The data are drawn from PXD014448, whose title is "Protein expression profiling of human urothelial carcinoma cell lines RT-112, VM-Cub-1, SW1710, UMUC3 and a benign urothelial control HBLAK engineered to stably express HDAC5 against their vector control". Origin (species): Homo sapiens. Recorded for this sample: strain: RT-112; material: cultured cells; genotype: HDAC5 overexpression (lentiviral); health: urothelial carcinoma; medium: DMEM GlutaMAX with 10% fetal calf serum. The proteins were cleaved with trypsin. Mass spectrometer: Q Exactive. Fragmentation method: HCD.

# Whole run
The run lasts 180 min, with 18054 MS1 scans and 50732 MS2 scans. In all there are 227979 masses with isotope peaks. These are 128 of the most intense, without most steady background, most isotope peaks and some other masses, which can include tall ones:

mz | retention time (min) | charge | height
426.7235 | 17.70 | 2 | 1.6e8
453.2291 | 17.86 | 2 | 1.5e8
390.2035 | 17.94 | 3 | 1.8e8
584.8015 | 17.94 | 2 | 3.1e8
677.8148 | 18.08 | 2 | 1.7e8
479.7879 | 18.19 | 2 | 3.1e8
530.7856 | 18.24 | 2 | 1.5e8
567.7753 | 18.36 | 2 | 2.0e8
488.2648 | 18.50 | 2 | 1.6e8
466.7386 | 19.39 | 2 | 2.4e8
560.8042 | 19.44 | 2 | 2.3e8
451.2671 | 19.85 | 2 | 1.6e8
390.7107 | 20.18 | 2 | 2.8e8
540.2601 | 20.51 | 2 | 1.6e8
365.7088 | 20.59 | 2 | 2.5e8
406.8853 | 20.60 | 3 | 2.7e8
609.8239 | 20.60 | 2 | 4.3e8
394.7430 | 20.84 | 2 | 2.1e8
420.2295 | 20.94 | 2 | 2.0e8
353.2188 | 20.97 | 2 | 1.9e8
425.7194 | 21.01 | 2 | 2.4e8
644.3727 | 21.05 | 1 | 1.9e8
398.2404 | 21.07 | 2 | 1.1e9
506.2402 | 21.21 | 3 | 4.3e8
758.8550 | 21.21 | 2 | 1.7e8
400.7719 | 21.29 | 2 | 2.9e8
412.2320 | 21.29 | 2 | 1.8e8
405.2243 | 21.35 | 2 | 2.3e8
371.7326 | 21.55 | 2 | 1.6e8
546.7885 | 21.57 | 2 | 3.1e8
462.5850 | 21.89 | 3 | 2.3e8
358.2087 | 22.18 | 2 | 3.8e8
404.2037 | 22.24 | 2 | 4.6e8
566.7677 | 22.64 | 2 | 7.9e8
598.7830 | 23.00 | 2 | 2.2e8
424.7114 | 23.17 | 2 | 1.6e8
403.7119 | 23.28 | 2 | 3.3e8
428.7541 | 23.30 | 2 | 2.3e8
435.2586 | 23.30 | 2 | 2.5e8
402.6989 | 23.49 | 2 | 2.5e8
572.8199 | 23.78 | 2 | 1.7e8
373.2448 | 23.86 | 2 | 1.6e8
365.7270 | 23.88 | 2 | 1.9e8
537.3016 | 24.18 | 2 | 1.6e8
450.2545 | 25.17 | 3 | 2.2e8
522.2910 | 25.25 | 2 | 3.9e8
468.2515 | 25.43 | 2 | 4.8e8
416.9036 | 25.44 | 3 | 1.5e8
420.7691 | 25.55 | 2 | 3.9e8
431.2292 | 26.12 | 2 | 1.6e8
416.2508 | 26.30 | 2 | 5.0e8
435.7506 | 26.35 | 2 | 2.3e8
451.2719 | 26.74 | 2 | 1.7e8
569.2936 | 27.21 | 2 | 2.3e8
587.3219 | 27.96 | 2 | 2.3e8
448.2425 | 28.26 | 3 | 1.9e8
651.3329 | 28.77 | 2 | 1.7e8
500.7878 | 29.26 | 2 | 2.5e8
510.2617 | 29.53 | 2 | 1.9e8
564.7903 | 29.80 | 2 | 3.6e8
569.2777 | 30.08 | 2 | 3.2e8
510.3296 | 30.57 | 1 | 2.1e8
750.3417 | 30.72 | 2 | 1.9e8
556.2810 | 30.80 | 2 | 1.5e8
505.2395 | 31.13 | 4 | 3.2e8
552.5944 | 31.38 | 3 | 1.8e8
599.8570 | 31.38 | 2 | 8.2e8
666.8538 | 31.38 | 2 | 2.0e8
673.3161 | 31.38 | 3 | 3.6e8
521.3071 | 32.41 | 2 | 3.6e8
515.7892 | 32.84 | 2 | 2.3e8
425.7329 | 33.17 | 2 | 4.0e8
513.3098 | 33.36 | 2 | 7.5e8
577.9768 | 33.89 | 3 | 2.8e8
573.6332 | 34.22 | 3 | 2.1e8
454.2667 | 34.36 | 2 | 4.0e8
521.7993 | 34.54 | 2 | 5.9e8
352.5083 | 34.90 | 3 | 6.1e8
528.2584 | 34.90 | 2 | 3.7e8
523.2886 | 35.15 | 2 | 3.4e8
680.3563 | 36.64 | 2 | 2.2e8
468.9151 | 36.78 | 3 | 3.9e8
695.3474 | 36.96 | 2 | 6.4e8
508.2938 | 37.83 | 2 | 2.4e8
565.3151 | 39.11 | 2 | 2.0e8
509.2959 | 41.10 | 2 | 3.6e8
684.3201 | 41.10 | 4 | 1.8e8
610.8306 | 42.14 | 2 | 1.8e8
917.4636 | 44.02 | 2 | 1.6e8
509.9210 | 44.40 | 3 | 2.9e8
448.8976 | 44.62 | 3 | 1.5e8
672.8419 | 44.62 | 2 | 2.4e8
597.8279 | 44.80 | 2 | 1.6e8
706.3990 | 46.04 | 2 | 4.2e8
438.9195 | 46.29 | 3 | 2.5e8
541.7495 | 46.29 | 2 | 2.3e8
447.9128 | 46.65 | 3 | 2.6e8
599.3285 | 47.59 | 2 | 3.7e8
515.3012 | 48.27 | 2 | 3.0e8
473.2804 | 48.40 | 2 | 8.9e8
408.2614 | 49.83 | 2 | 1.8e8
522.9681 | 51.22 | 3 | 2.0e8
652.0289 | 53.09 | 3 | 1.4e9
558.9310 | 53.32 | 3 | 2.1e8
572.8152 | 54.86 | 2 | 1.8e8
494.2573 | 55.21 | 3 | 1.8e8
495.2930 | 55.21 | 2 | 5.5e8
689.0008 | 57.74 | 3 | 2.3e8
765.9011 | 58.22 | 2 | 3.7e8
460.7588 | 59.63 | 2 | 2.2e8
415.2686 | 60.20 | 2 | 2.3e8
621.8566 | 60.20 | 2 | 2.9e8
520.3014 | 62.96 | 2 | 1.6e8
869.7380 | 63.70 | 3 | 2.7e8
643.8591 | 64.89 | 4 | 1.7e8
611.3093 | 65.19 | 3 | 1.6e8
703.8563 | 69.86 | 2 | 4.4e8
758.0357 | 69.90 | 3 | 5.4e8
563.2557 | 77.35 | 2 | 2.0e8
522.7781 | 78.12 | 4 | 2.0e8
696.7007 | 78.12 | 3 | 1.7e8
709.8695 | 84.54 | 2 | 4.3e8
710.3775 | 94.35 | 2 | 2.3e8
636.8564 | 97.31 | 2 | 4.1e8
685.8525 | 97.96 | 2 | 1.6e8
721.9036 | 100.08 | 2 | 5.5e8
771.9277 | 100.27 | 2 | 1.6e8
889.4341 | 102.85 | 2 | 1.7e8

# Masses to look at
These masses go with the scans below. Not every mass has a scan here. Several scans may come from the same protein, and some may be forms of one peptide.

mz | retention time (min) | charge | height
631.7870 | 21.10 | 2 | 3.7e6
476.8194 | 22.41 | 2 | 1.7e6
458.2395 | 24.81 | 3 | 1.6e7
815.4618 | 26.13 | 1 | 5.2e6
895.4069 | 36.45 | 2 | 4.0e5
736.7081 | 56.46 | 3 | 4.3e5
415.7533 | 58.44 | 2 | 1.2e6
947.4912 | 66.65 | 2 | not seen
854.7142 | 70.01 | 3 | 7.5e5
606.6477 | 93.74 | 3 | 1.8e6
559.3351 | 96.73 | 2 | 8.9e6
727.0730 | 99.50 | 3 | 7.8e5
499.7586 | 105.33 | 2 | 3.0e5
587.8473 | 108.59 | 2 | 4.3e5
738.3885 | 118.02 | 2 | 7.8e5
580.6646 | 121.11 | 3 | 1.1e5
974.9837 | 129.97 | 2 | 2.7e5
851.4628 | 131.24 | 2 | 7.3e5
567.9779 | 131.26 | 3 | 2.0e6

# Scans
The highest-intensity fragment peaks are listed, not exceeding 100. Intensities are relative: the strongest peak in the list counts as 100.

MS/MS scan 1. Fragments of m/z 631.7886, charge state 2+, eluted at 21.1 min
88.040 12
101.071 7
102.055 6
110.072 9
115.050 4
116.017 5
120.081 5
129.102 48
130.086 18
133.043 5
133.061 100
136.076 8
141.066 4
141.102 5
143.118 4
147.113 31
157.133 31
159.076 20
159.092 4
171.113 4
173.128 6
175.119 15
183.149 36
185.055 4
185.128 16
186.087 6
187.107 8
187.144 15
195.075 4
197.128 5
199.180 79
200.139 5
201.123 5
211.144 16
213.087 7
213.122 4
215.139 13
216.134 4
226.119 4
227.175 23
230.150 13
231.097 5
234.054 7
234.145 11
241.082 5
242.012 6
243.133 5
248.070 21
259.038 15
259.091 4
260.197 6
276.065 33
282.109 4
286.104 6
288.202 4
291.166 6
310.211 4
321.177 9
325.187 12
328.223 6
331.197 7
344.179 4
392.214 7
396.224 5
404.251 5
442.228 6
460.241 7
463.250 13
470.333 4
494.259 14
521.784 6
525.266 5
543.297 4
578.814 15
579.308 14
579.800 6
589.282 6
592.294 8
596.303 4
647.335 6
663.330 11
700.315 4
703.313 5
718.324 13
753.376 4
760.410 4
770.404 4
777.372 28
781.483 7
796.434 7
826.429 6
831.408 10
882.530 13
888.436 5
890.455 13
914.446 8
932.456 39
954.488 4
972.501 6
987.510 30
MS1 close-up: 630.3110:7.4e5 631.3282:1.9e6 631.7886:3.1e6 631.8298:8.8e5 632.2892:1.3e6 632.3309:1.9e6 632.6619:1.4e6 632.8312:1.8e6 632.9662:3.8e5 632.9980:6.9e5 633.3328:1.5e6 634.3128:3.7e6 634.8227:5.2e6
Peak identities: 147.113 (y1); 234.145 (y2); 321.177 (y3); 392.214 (y4); 463.250 (y5); 592.294 (y6); 663.330 (y7); 777.372 (y8); 890.455 (y9); 987.510 (y10); 494.259 (y10(2+)); 276.065 (b2); 129.102 (y1-18); 130.086 (y1-17); 216.134 (y2-18); 88.040 (a1); 248.070 (a2); 325.187 (PLN internal); 396.224 (PLNA internal); 525.266 (PLNAE internal); 596.303 (PLNAEA internal); 102.055 (E immonium); 133.043 (C(cam) immonium)
Top hit: DC(cam)PLNAEAASSK (99%)

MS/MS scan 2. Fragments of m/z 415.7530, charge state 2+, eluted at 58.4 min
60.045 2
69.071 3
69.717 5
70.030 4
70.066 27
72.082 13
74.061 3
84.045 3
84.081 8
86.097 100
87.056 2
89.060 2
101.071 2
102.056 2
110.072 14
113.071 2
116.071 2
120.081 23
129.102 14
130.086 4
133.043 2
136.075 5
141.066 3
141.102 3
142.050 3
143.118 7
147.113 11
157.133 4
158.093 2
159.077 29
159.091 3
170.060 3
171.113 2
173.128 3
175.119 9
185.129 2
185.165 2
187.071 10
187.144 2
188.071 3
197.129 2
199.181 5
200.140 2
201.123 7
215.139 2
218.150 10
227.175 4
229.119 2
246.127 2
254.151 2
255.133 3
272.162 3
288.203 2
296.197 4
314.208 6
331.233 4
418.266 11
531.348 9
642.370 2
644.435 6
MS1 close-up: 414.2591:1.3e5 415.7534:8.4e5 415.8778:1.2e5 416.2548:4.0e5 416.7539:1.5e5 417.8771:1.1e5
Peak identities: 147.113 (y1); 331.233 (y3); 531.348 (y5); 644.435 (y6); 187.071 (b2); 129.102 (y1-18); 130.086 (y1-17); 314.208 (y3-17); 159.077 (a2); 272.162 (a3); 157.133 (AI-28 internal); 173.128 (IS-28 internal); 185.129 (AI internal); 201.123 (IS internal); 60.045 (S immonium); 84.081 (K-17 immonium); 86.097 (L/I immonium)
Top hit: DAISLAIK (90%); or DAISLIAK (5%)
The order of two neighbouring residues is in doubt.

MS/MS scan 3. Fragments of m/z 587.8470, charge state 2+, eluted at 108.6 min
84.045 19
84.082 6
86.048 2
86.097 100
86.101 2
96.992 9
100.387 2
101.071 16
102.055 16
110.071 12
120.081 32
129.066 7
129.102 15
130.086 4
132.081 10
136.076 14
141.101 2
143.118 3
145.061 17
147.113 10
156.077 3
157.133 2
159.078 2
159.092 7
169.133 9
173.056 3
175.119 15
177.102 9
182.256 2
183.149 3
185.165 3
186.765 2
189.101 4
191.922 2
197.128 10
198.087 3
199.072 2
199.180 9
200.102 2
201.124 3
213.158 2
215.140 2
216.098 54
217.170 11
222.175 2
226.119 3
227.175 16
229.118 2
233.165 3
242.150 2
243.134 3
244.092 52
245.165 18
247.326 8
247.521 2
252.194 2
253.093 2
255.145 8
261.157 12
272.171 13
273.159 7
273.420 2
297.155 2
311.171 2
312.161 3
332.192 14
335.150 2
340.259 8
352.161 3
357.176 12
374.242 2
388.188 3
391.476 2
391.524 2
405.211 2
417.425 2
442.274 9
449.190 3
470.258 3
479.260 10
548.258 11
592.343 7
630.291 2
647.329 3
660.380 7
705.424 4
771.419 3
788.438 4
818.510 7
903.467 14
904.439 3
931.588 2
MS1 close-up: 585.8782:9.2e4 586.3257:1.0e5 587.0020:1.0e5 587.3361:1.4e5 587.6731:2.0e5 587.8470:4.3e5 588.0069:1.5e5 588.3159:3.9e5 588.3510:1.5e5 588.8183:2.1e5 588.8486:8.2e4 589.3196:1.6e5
Peak identities: 147.113 (y1); 261.157 (y2); 332.192 (y3); 479.260 (y4); 592.343 (y5); 705.424 (y6); 818.510 (y7); 931.588 (y8); 173.056 (b1); 244.092 (b2); 357.176 (b3); 470.258 (b4); 129.102 (y1-18); 130.086 (y1-17); 145.061 (a1); 216.098 (a2); 199.180 (LL-28 internal); 227.175 (LL internal); 340.259 (LLL internal); 374.242 (LIF internal); 84.082 (K-17 immonium); 86.097 (L/I immonium); 120.081 (F immonium)
Top hit: (cam)-DALLLIFANK (45%); or (cam)-DAIILIFANK (45%)
The I/L forms fit the peaks equally well.

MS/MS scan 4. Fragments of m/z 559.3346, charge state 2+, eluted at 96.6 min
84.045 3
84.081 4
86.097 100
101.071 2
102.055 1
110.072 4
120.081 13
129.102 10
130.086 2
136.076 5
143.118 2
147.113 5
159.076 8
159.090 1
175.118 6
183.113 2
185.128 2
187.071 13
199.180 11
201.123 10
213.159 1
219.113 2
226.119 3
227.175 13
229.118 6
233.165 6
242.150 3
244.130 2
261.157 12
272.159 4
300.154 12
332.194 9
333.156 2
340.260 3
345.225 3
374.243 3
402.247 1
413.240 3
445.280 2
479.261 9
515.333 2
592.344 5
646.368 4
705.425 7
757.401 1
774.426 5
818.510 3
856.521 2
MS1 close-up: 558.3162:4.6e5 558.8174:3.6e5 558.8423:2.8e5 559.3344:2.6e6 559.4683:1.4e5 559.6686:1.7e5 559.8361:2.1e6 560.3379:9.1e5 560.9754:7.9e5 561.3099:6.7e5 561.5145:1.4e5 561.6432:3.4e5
Peak identities: 147.113 (y1); 261.157 (y2); 332.194 (y3); 479.261 (y4); 592.344 (y5); 705.425 (y6); 818.510 (y7); 187.071 (b2); 300.154 (b3); 413.240 (b4); 129.102 (y1-18); 130.086 (y1-17); 244.130 (y2-17); 159.076 (a2); 272.159 (a3); 185.128 (AL internal); 199.180 (LL-28 internal); 219.113 (FA internal); 227.175 (LL internal); 333.156 (FAN internal); 340.260 (LLL internal); 374.243 (LIF internal); 445.280 (LIFA internal); 84.081 (K-17 immonium); 86.097 (L/I immonium); 120.081 (F immonium)
Top hit: DALLLIFANK (50%); or DAIILIFANK (50%)
The I/L forms fit the peaks equally well.

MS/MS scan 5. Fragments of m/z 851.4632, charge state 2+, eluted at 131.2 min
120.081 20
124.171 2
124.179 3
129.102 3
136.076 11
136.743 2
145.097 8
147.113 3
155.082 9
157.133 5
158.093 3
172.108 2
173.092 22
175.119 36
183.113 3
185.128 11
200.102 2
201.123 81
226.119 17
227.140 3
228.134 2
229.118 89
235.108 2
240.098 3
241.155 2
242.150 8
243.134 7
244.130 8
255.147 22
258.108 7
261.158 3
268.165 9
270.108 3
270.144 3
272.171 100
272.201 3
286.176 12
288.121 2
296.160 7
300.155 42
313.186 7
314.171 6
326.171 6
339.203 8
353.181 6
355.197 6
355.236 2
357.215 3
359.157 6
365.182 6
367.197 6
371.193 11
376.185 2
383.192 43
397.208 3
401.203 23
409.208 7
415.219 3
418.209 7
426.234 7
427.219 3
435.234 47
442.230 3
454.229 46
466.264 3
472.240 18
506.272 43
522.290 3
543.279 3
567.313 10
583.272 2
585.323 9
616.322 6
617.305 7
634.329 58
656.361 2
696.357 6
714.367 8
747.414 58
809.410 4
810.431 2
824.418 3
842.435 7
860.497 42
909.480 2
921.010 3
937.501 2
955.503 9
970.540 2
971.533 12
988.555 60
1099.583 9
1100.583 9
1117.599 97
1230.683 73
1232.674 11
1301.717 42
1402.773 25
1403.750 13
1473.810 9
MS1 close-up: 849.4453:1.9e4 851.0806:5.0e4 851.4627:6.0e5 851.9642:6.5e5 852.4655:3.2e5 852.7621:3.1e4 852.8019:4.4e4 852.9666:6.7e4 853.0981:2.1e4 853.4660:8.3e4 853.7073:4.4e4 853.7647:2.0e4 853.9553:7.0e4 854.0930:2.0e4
Peak identities: 175.119 (y1); 272.171 (y2); 435.234 (y3); 506.272 (y4); 634.329 (y5); 747.414 (y6); 860.497 (y7); 988.555 (y8); 1117.599 (y9); 1230.683 (y10); 1301.717 (y11); 1402.773 (y12); 1473.810 (y13); 229.118 (b2); 300.155 (b3); 401.203 (b4); 472.240 (b5); 585.323 (b6); 714.367 (b7); 955.503 (b9); 158.093 (y1-17); 255.147 (y2-17); 418.209 (y3-17); 617.305 (y5-17); 971.533 (y8-17); 1099.583 (y9-18); 383.192 (b4-18); 454.229 (b5-18); 567.313 (b6-18); 696.357 (b7-18); 824.418 (b8-18); 937.501 (b9-18); 201.123 (a2); 145.097 (AT-28 internal); 155.082 (AT-18 internal); 157.133 (LA-28 internal); 172.108 (QA-28 internal); 173.092 (AT internal); 185.128 (LA internal); 200.102 (QA internal); 226.119 (ATA-18 internal); 235.108 (AY internal); 240.098 (EQ-18 internal); 242.150 (QL internal); 243.134 (LE internal); 244.130 (ATA internal); 258.108 (EQ internal); 268.165 (LAT-18 internal); 286.176 (LAT internal); 296.160 (ALE-18 internal); 313.186 (LQA internal); 314.171 (ALE internal); 353.181 (LEQ-18 internal); 355.236 (QLL internal); 357.215 (LATA internal); 371.193 (LEQ internal); 415.219 (TALE internal); 442.230 (ALEQ internal); 136.076 (Y immonium); 1100.583 (y9-18 isotope)
Top hit: DLATALEQLLQAYPR (99%)

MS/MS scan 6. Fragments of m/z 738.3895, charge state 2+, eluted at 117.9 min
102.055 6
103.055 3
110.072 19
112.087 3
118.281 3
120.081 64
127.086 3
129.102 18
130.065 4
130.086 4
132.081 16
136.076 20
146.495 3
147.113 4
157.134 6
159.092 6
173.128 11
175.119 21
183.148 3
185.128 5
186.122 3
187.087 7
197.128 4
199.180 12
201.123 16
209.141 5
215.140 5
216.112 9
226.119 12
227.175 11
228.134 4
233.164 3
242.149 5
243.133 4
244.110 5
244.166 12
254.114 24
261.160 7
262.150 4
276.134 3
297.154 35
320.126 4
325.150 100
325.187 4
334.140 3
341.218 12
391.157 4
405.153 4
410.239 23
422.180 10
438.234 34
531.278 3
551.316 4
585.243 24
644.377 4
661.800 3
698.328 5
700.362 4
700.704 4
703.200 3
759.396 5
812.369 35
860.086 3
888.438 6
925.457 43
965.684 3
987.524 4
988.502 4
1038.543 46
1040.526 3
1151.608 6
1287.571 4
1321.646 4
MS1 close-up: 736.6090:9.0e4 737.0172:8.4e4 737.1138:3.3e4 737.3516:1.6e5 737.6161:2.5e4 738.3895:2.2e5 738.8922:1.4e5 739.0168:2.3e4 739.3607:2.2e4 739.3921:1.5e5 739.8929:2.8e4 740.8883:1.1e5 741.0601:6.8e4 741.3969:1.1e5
Peak identities: 175.119 (y1); 262.150 (y2); 422.180 (y3); 585.243 (y4); 698.328 (y5); 812.369 (y6); 925.457 (y7); 1038.543 (y8); 1151.608 (y9); 254.114 (b3); 325.150 (b4); 438.234 (b5); 551.316 (b6); 405.153 (y3-17); 226.119 (a3); 297.154 (a4); 410.239 (a5); 157.134 (AI-28 internal); 185.128 (AI internal); 199.180 (II-28 internal); 227.175 (II internal); 228.134 (LN internal); 341.218 (ILN internal); 112.087 (R-17 immonium); 136.076 (Y immonium)
Top hit: (pyro)-QAAAIILNIYC(cam)SR (99%)

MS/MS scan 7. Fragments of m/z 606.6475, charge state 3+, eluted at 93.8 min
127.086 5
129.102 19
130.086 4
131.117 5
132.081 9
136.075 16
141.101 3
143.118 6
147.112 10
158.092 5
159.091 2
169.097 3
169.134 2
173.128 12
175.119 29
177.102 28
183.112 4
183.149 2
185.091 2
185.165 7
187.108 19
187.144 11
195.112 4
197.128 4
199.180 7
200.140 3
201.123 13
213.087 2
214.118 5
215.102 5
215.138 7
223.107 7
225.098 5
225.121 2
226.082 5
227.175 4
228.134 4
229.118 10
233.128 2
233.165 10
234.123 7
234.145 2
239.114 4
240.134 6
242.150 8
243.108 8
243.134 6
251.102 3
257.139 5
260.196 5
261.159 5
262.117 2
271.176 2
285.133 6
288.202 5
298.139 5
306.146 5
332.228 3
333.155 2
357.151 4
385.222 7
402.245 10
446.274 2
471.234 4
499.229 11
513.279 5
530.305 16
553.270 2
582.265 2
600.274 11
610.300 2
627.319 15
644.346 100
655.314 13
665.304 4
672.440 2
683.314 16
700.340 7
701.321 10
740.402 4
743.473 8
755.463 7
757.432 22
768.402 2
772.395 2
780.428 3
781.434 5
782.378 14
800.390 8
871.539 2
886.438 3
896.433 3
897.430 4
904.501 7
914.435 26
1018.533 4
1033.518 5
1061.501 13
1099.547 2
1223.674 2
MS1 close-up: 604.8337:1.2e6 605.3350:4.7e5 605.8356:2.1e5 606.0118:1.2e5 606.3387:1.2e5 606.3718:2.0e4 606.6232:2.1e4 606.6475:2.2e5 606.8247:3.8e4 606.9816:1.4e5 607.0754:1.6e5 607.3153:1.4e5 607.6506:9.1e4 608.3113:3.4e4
Peak identities: 175.119 (y1); 288.202 (y2); 402.245 (y3); 530.305 (y4); 644.346 (y5); 757.432 (y6); 904.501 (y7); 1018.533 (y8); 215.102 (b2); 499.229 (b4); 600.274 (b5); 701.321 (b6); 800.390 (b7); 914.435 (b8); 1061.501 (b9); 158.092 (y1-17); 271.176 (y2-17); 385.222 (y3-17); 513.279 (y4-17); 257.139 (y4-17(2+)); 627.319 (y5-17); 740.402 (y6-17); 582.265 (b5-18); 683.314 (b6-18); 782.378 (b7-18); 896.433 (b8-18); 700.340 (b12-17(2+)); 187.108 (a2); 471.234 (a4); 772.395 (a7); 886.438 (a8); 173.128 (TV-28 internal); 183.112 (TV-18 internal); 200.140 (IN-28 internal); 201.123 (TV internal); 214.118 (VN internal); 228.134 (IN internal); 233.165 (FI-28 internal); 234.123 (NF-28 internal); 239.114 (HT internal); 243.108 (NQ internal); 261.159 (FI internal); 262.117 (NF internal); 285.133 (FH internal); 357.151 (NQN internal)
Top hit: DVFHTTVNFINQNLR (99%)

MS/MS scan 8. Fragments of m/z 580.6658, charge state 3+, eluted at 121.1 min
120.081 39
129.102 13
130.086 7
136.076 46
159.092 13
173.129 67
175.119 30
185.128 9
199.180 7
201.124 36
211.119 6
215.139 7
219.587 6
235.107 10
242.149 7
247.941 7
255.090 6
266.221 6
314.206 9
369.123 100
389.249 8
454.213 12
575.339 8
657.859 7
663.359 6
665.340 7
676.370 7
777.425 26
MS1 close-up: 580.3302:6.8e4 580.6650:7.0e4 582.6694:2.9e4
Peak identities: 175.119 (y1); 389.249 (y3); 575.339 (y4); 676.370 (y5); 777.425 (y6); 201.124 (b2); 314.206 (b3); 173.129 (a2); 185.128 (IA internal); 215.139 (LT internal); 235.107 (AY internal); 136.076 (Y immonium); 159.092 (W immonium)
Top hit: SLIAYLTTVTTWTIR as its M+1 isotope (99%)

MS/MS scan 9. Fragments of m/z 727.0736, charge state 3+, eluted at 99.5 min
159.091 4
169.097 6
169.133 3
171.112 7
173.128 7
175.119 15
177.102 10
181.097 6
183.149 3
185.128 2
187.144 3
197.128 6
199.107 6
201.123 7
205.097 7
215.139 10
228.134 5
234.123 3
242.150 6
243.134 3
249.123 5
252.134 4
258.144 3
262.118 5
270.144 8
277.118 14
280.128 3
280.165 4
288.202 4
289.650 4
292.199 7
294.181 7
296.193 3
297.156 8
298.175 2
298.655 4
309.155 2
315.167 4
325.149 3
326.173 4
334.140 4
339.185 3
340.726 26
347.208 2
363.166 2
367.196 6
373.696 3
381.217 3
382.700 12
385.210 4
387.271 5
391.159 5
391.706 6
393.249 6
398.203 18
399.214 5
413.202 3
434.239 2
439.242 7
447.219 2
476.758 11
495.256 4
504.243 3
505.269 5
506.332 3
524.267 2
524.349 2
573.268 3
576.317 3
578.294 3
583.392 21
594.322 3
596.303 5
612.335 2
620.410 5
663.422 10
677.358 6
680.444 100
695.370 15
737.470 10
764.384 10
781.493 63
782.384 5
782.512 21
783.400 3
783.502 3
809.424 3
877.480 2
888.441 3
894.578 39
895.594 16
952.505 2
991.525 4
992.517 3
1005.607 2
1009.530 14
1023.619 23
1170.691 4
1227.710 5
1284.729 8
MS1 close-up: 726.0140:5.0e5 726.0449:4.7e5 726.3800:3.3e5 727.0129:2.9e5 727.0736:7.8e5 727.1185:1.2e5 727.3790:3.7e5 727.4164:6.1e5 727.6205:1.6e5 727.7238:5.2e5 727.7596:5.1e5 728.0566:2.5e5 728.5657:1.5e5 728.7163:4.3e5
Peak identities: no assignments
Top hit: unassigned

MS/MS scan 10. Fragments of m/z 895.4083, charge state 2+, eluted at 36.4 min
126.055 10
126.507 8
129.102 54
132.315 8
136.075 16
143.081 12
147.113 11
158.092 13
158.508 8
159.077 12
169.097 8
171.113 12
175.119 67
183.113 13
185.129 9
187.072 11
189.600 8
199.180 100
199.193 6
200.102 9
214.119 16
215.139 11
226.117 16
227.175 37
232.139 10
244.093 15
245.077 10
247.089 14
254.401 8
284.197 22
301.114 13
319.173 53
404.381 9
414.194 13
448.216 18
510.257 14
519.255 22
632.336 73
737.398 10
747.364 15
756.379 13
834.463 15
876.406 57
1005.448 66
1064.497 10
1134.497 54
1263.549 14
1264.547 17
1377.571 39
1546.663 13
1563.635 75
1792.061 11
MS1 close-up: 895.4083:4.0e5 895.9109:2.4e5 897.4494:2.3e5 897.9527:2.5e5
Peak identities: 175.119 (y1); 232.139 (y2); 319.173 (y3); 448.216 (y4); 519.255 (y5); 632.336 (y6); 747.364 (y7); 876.406 (y8); 1005.448 (y9); 1134.497 (y10); 1377.571 (y12); 1563.635 (y14); 227.175 (b2); 284.197 (b3); 158.092 (y1-17); 510.257 (b5-17); 199.180 (a2); 159.077 (GE-28 internal); 171.113 (LG internal); 185.129 (LA internal); 187.072 (GE internal); 244.093 (EN internal); 245.077 (ED internal); 301.114 (GEN internal)
Top hit: ILGENEEEEDLAESGR (99%)

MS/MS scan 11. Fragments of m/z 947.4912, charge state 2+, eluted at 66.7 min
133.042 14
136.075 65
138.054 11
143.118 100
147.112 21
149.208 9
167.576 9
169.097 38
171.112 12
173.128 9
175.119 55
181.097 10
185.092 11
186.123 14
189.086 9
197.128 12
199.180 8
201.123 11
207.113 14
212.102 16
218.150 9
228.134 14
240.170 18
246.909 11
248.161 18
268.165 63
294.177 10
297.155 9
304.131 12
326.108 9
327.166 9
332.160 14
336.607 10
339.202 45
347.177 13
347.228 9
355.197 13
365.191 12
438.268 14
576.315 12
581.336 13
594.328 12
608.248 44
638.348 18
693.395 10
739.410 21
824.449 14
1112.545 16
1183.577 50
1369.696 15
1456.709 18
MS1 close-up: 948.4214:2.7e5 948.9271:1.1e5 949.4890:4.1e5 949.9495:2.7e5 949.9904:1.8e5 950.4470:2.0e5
Peak identities: 147.112 (y1); 248.161 (y2); 347.228 (y3); 581.336 (y5); 638.348 (y6); 824.449 (y8); 1112.545 (y11); 1183.577 (y12); 1456.709 (y15); 171.112 (b1); 268.165 (b2); 339.202 (b3); 438.268 (b4); 594.328 (b6-18); 693.395 (b7-18); 143.118 (a1); 240.170 (a2); 169.097 (PA internal); 173.128 (VT-28 internal); 201.123 (VT internal); 355.197 (PAVS internal); 133.042 (C(cam) immonium); 136.075 (Y immonium)
Top hit: (cam)-LPAVSSVAC(cam)GASVGYAVTK (85%)

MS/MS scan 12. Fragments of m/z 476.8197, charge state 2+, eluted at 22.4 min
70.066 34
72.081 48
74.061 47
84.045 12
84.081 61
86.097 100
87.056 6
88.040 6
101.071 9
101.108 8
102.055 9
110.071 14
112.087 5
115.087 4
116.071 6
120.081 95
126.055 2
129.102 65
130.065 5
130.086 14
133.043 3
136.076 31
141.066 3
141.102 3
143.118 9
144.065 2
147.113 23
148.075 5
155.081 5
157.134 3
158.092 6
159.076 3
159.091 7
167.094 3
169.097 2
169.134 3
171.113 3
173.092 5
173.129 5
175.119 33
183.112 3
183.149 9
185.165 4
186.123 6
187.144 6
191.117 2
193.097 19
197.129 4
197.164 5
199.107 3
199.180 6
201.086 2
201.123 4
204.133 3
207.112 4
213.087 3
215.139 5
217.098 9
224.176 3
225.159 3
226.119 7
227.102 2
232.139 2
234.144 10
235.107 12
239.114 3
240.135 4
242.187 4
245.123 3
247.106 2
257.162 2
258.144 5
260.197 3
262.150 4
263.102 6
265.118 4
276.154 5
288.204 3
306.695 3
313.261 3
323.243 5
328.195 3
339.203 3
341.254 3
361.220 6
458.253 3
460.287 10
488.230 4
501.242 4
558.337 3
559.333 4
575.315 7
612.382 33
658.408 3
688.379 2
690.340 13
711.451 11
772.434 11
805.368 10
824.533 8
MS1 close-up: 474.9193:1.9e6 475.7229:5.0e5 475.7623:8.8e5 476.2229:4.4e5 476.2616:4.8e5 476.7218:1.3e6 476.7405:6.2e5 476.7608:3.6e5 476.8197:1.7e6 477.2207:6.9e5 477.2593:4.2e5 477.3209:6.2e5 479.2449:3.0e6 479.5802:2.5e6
Peak identities: 175.119 (y1); 612.382 (y5); 306.695 (y5(2+)); 711.451 (y6); 824.533 (y7); 242.187 (b2); 341.254 (b3); 158.092 (y1-17); 257.162 (y2-17); 224.176 (b2-18); 225.159 (b2-17); 323.243 (b3-18); 101.108 (a1); 313.261 (a3); 339.203 (PQL internal); 70.066 (P immonium); 72.081 (V immonium); 84.045 (Q-17 immonium); 84.081 (K-17 immonium); 86.097 (L/I immonium); 101.071 (Q immonium); 112.087 (R-17 immonium)
Top hit: KLVPQLVR (60%)

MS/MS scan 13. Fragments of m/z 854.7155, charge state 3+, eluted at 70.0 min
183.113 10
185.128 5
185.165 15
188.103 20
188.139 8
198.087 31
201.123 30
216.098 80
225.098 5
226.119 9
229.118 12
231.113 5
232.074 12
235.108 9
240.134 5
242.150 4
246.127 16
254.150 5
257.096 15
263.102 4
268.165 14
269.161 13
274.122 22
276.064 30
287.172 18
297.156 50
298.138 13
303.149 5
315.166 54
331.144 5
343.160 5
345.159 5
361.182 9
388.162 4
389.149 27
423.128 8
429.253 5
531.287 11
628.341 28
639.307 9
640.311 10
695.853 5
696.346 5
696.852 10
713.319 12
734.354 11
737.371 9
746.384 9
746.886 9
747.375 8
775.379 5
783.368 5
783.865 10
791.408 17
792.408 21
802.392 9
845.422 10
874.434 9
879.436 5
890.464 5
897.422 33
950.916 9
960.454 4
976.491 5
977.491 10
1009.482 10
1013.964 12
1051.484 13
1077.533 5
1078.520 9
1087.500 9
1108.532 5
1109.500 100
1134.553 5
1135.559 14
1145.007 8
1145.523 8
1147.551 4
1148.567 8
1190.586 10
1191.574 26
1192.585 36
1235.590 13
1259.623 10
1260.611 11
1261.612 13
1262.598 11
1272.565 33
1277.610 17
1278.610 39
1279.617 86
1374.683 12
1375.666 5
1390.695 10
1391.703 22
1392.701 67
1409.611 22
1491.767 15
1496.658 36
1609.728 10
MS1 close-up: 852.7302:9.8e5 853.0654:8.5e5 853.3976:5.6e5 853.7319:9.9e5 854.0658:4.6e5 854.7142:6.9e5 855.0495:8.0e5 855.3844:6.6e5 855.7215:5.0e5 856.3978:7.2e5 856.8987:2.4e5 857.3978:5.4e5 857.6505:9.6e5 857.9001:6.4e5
Peak identities: 734.354 (y6); 897.422 (y7); 1109.500 (y9); 1272.565 (y10); 1409.611 (y11); 1496.658 (y12); 1609.728 (y13); 1013.964 (y18(2+)); 1087.500 (y19(2+)); 1145.007 (y20(2+)); 274.122 (b2); 389.149 (b3); 246.127 (a2); 198.087 (GSA-18 internal); 216.098 (GSA internal); 388.162 (SHY internal)
Top hit: LC(cam)DFGSATTISHYPDYSWSAQR (90%)

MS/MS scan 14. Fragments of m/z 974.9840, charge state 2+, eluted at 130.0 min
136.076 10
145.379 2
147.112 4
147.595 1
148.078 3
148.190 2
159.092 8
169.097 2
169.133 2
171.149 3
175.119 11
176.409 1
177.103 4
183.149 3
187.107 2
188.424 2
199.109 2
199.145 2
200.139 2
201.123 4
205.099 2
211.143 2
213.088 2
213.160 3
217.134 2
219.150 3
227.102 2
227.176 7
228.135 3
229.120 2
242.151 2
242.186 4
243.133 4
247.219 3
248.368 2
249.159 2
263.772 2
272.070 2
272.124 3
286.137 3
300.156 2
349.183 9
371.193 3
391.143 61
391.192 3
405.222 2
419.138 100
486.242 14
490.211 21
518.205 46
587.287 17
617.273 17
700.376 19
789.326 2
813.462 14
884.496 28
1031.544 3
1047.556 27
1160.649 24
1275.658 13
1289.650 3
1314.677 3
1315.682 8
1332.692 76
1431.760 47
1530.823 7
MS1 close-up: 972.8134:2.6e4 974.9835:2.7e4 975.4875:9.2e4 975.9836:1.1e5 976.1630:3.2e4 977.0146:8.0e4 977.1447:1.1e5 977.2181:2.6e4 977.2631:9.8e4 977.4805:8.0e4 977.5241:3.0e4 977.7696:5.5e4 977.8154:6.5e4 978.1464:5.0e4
Peak identities: 175.119 (y1); 349.183 (y3); 486.242 (y4); 587.287 (y5); 700.376 (y6); 813.462 (y7); 884.496 (y8); 1047.556 (y9); 1160.649 (y10); 1275.658 (y11); 1332.692 (y12); 1431.760 (y13); 1530.823 (y14); 272.070 (b3); 419.138 (b4); 518.205 (b5); 617.273 (b6); 789.326 (b8); 1314.677 (y12-18); 1315.682 (y12-17); 391.143 (a4); 490.211 (a5); 171.149 (VV-28 internal); 177.103 (GF-28 internal); 199.145 (VV internal); 201.123 (DL-28 internal); 205.099 (GF internal); 227.176 (LL internal); 229.120 (DL internal); 272.124 (VGD internal); 371.193 (VVGD internal); 136.076 (Y immonium)
Top hit: C(pyrocam)AGFVVGDLYALLTHSSR (70%)

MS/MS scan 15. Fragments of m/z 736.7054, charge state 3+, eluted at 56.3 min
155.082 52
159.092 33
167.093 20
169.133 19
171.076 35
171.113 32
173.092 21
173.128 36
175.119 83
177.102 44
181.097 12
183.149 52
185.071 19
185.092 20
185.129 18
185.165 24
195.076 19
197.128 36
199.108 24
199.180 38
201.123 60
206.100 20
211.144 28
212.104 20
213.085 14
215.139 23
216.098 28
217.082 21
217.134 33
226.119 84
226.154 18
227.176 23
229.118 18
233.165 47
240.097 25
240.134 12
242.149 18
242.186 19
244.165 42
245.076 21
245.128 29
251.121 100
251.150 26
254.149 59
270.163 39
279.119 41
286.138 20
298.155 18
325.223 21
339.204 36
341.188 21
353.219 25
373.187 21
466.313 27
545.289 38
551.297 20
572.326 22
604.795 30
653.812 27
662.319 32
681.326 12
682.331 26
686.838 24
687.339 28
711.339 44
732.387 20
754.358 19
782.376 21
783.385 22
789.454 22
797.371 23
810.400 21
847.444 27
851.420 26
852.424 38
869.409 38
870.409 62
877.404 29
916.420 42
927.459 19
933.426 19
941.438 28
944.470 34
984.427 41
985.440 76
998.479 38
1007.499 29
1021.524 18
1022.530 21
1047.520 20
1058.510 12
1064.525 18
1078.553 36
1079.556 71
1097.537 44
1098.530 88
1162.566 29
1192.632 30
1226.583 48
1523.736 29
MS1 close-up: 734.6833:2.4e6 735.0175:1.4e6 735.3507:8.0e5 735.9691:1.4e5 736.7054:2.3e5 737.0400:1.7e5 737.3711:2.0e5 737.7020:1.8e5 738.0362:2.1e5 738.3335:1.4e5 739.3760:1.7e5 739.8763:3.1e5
Peak identities: 175.119 (y1); 572.326 (y4); 847.444 (y6); 1047.520 (y8); 1162.566 (y9); 1523.736 (y12); 242.186 (b2); 681.326 (b13(2+)); 270.163 (b6-17(2+))
Top hit: LKGTVGEPTYDAEFQHFLR (90%)

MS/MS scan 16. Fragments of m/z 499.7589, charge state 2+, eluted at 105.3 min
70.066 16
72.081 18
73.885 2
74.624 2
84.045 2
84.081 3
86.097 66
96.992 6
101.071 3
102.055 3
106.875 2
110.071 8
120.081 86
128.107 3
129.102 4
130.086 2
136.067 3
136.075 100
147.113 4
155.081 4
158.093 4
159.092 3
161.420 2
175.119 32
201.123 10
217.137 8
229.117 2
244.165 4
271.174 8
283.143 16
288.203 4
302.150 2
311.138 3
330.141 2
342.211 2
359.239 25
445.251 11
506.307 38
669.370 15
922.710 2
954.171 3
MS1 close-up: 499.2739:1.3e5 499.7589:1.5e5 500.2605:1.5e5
Peak identities: 175.119 (y1); 288.203 (y2); 359.239 (y3); 506.307 (y4); 669.370 (y5); 330.141 (b3); 158.093 (y1-17); 271.174 (y2-17); 342.211 (y3-17); 84.045 (a1); 155.081 (a2); 302.150 (a3); 283.143 (FY-28 internal); 311.138 (FY internal); 86.097 (L/I immonium); 101.071 (Q immonium); 120.081 (F immonium); 136.075 (Y immonium)
Top hit: (pyro)-QAFYFALR (99%)

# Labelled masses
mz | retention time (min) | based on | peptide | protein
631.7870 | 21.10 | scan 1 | DC(cam)PLNAEAASSK | AP1B1
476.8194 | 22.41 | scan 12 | KLVPQLVR (uncertain) | -
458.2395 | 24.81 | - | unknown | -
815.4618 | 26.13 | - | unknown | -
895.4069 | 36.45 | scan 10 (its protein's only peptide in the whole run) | ILGENEEEEDLAESGR | RBM19 (rests on one peptide)
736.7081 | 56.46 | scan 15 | LKGTVGEPTYDAEFQHFLR | DYNC1H1
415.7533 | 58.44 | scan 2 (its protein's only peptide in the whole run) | DAISLAIK | APBA1 (rests on one peptide)
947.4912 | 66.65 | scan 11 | (cam)-LPAVSSVAC(cam)GASVGYAVTK | RCC1
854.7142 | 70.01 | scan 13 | LC(cam)DFGSATTISHYPDYSWSAQR | GAK
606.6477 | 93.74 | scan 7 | DVFHTTVNFINQNLR | BID
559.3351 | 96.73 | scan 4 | DALLLIFANK (I or L uncertain) | ARF6 (or a close relative)
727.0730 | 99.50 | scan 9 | unknown | -
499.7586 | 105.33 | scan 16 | (pyro)-QAFYFALR | SMC4
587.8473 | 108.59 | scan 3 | (cam)-DALLLIFANK (I or L uncertain) | ARF6 (or a close relative)
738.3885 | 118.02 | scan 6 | (pyro)-QAAAIILNIYC(cam)SR | GCN1
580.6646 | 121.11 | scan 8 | SLIAYLTTVTTWTIR as its M+1 isotope | COG4
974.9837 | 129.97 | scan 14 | C(pyrocam)AGFVVGDLYALLTHSSR (uncertain) | PEX6, if the peptide is right
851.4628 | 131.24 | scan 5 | DLATALEQLLQAYPR | BID
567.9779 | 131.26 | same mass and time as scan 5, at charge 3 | DLATALEQLLQAYPR | BID

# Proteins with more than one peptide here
- Scans 5 and 7: 2 peptides of BH3-interacting domain death agonist (BID, P55957). These scans cover residues 126-140 and 169-183 of its 195 residues.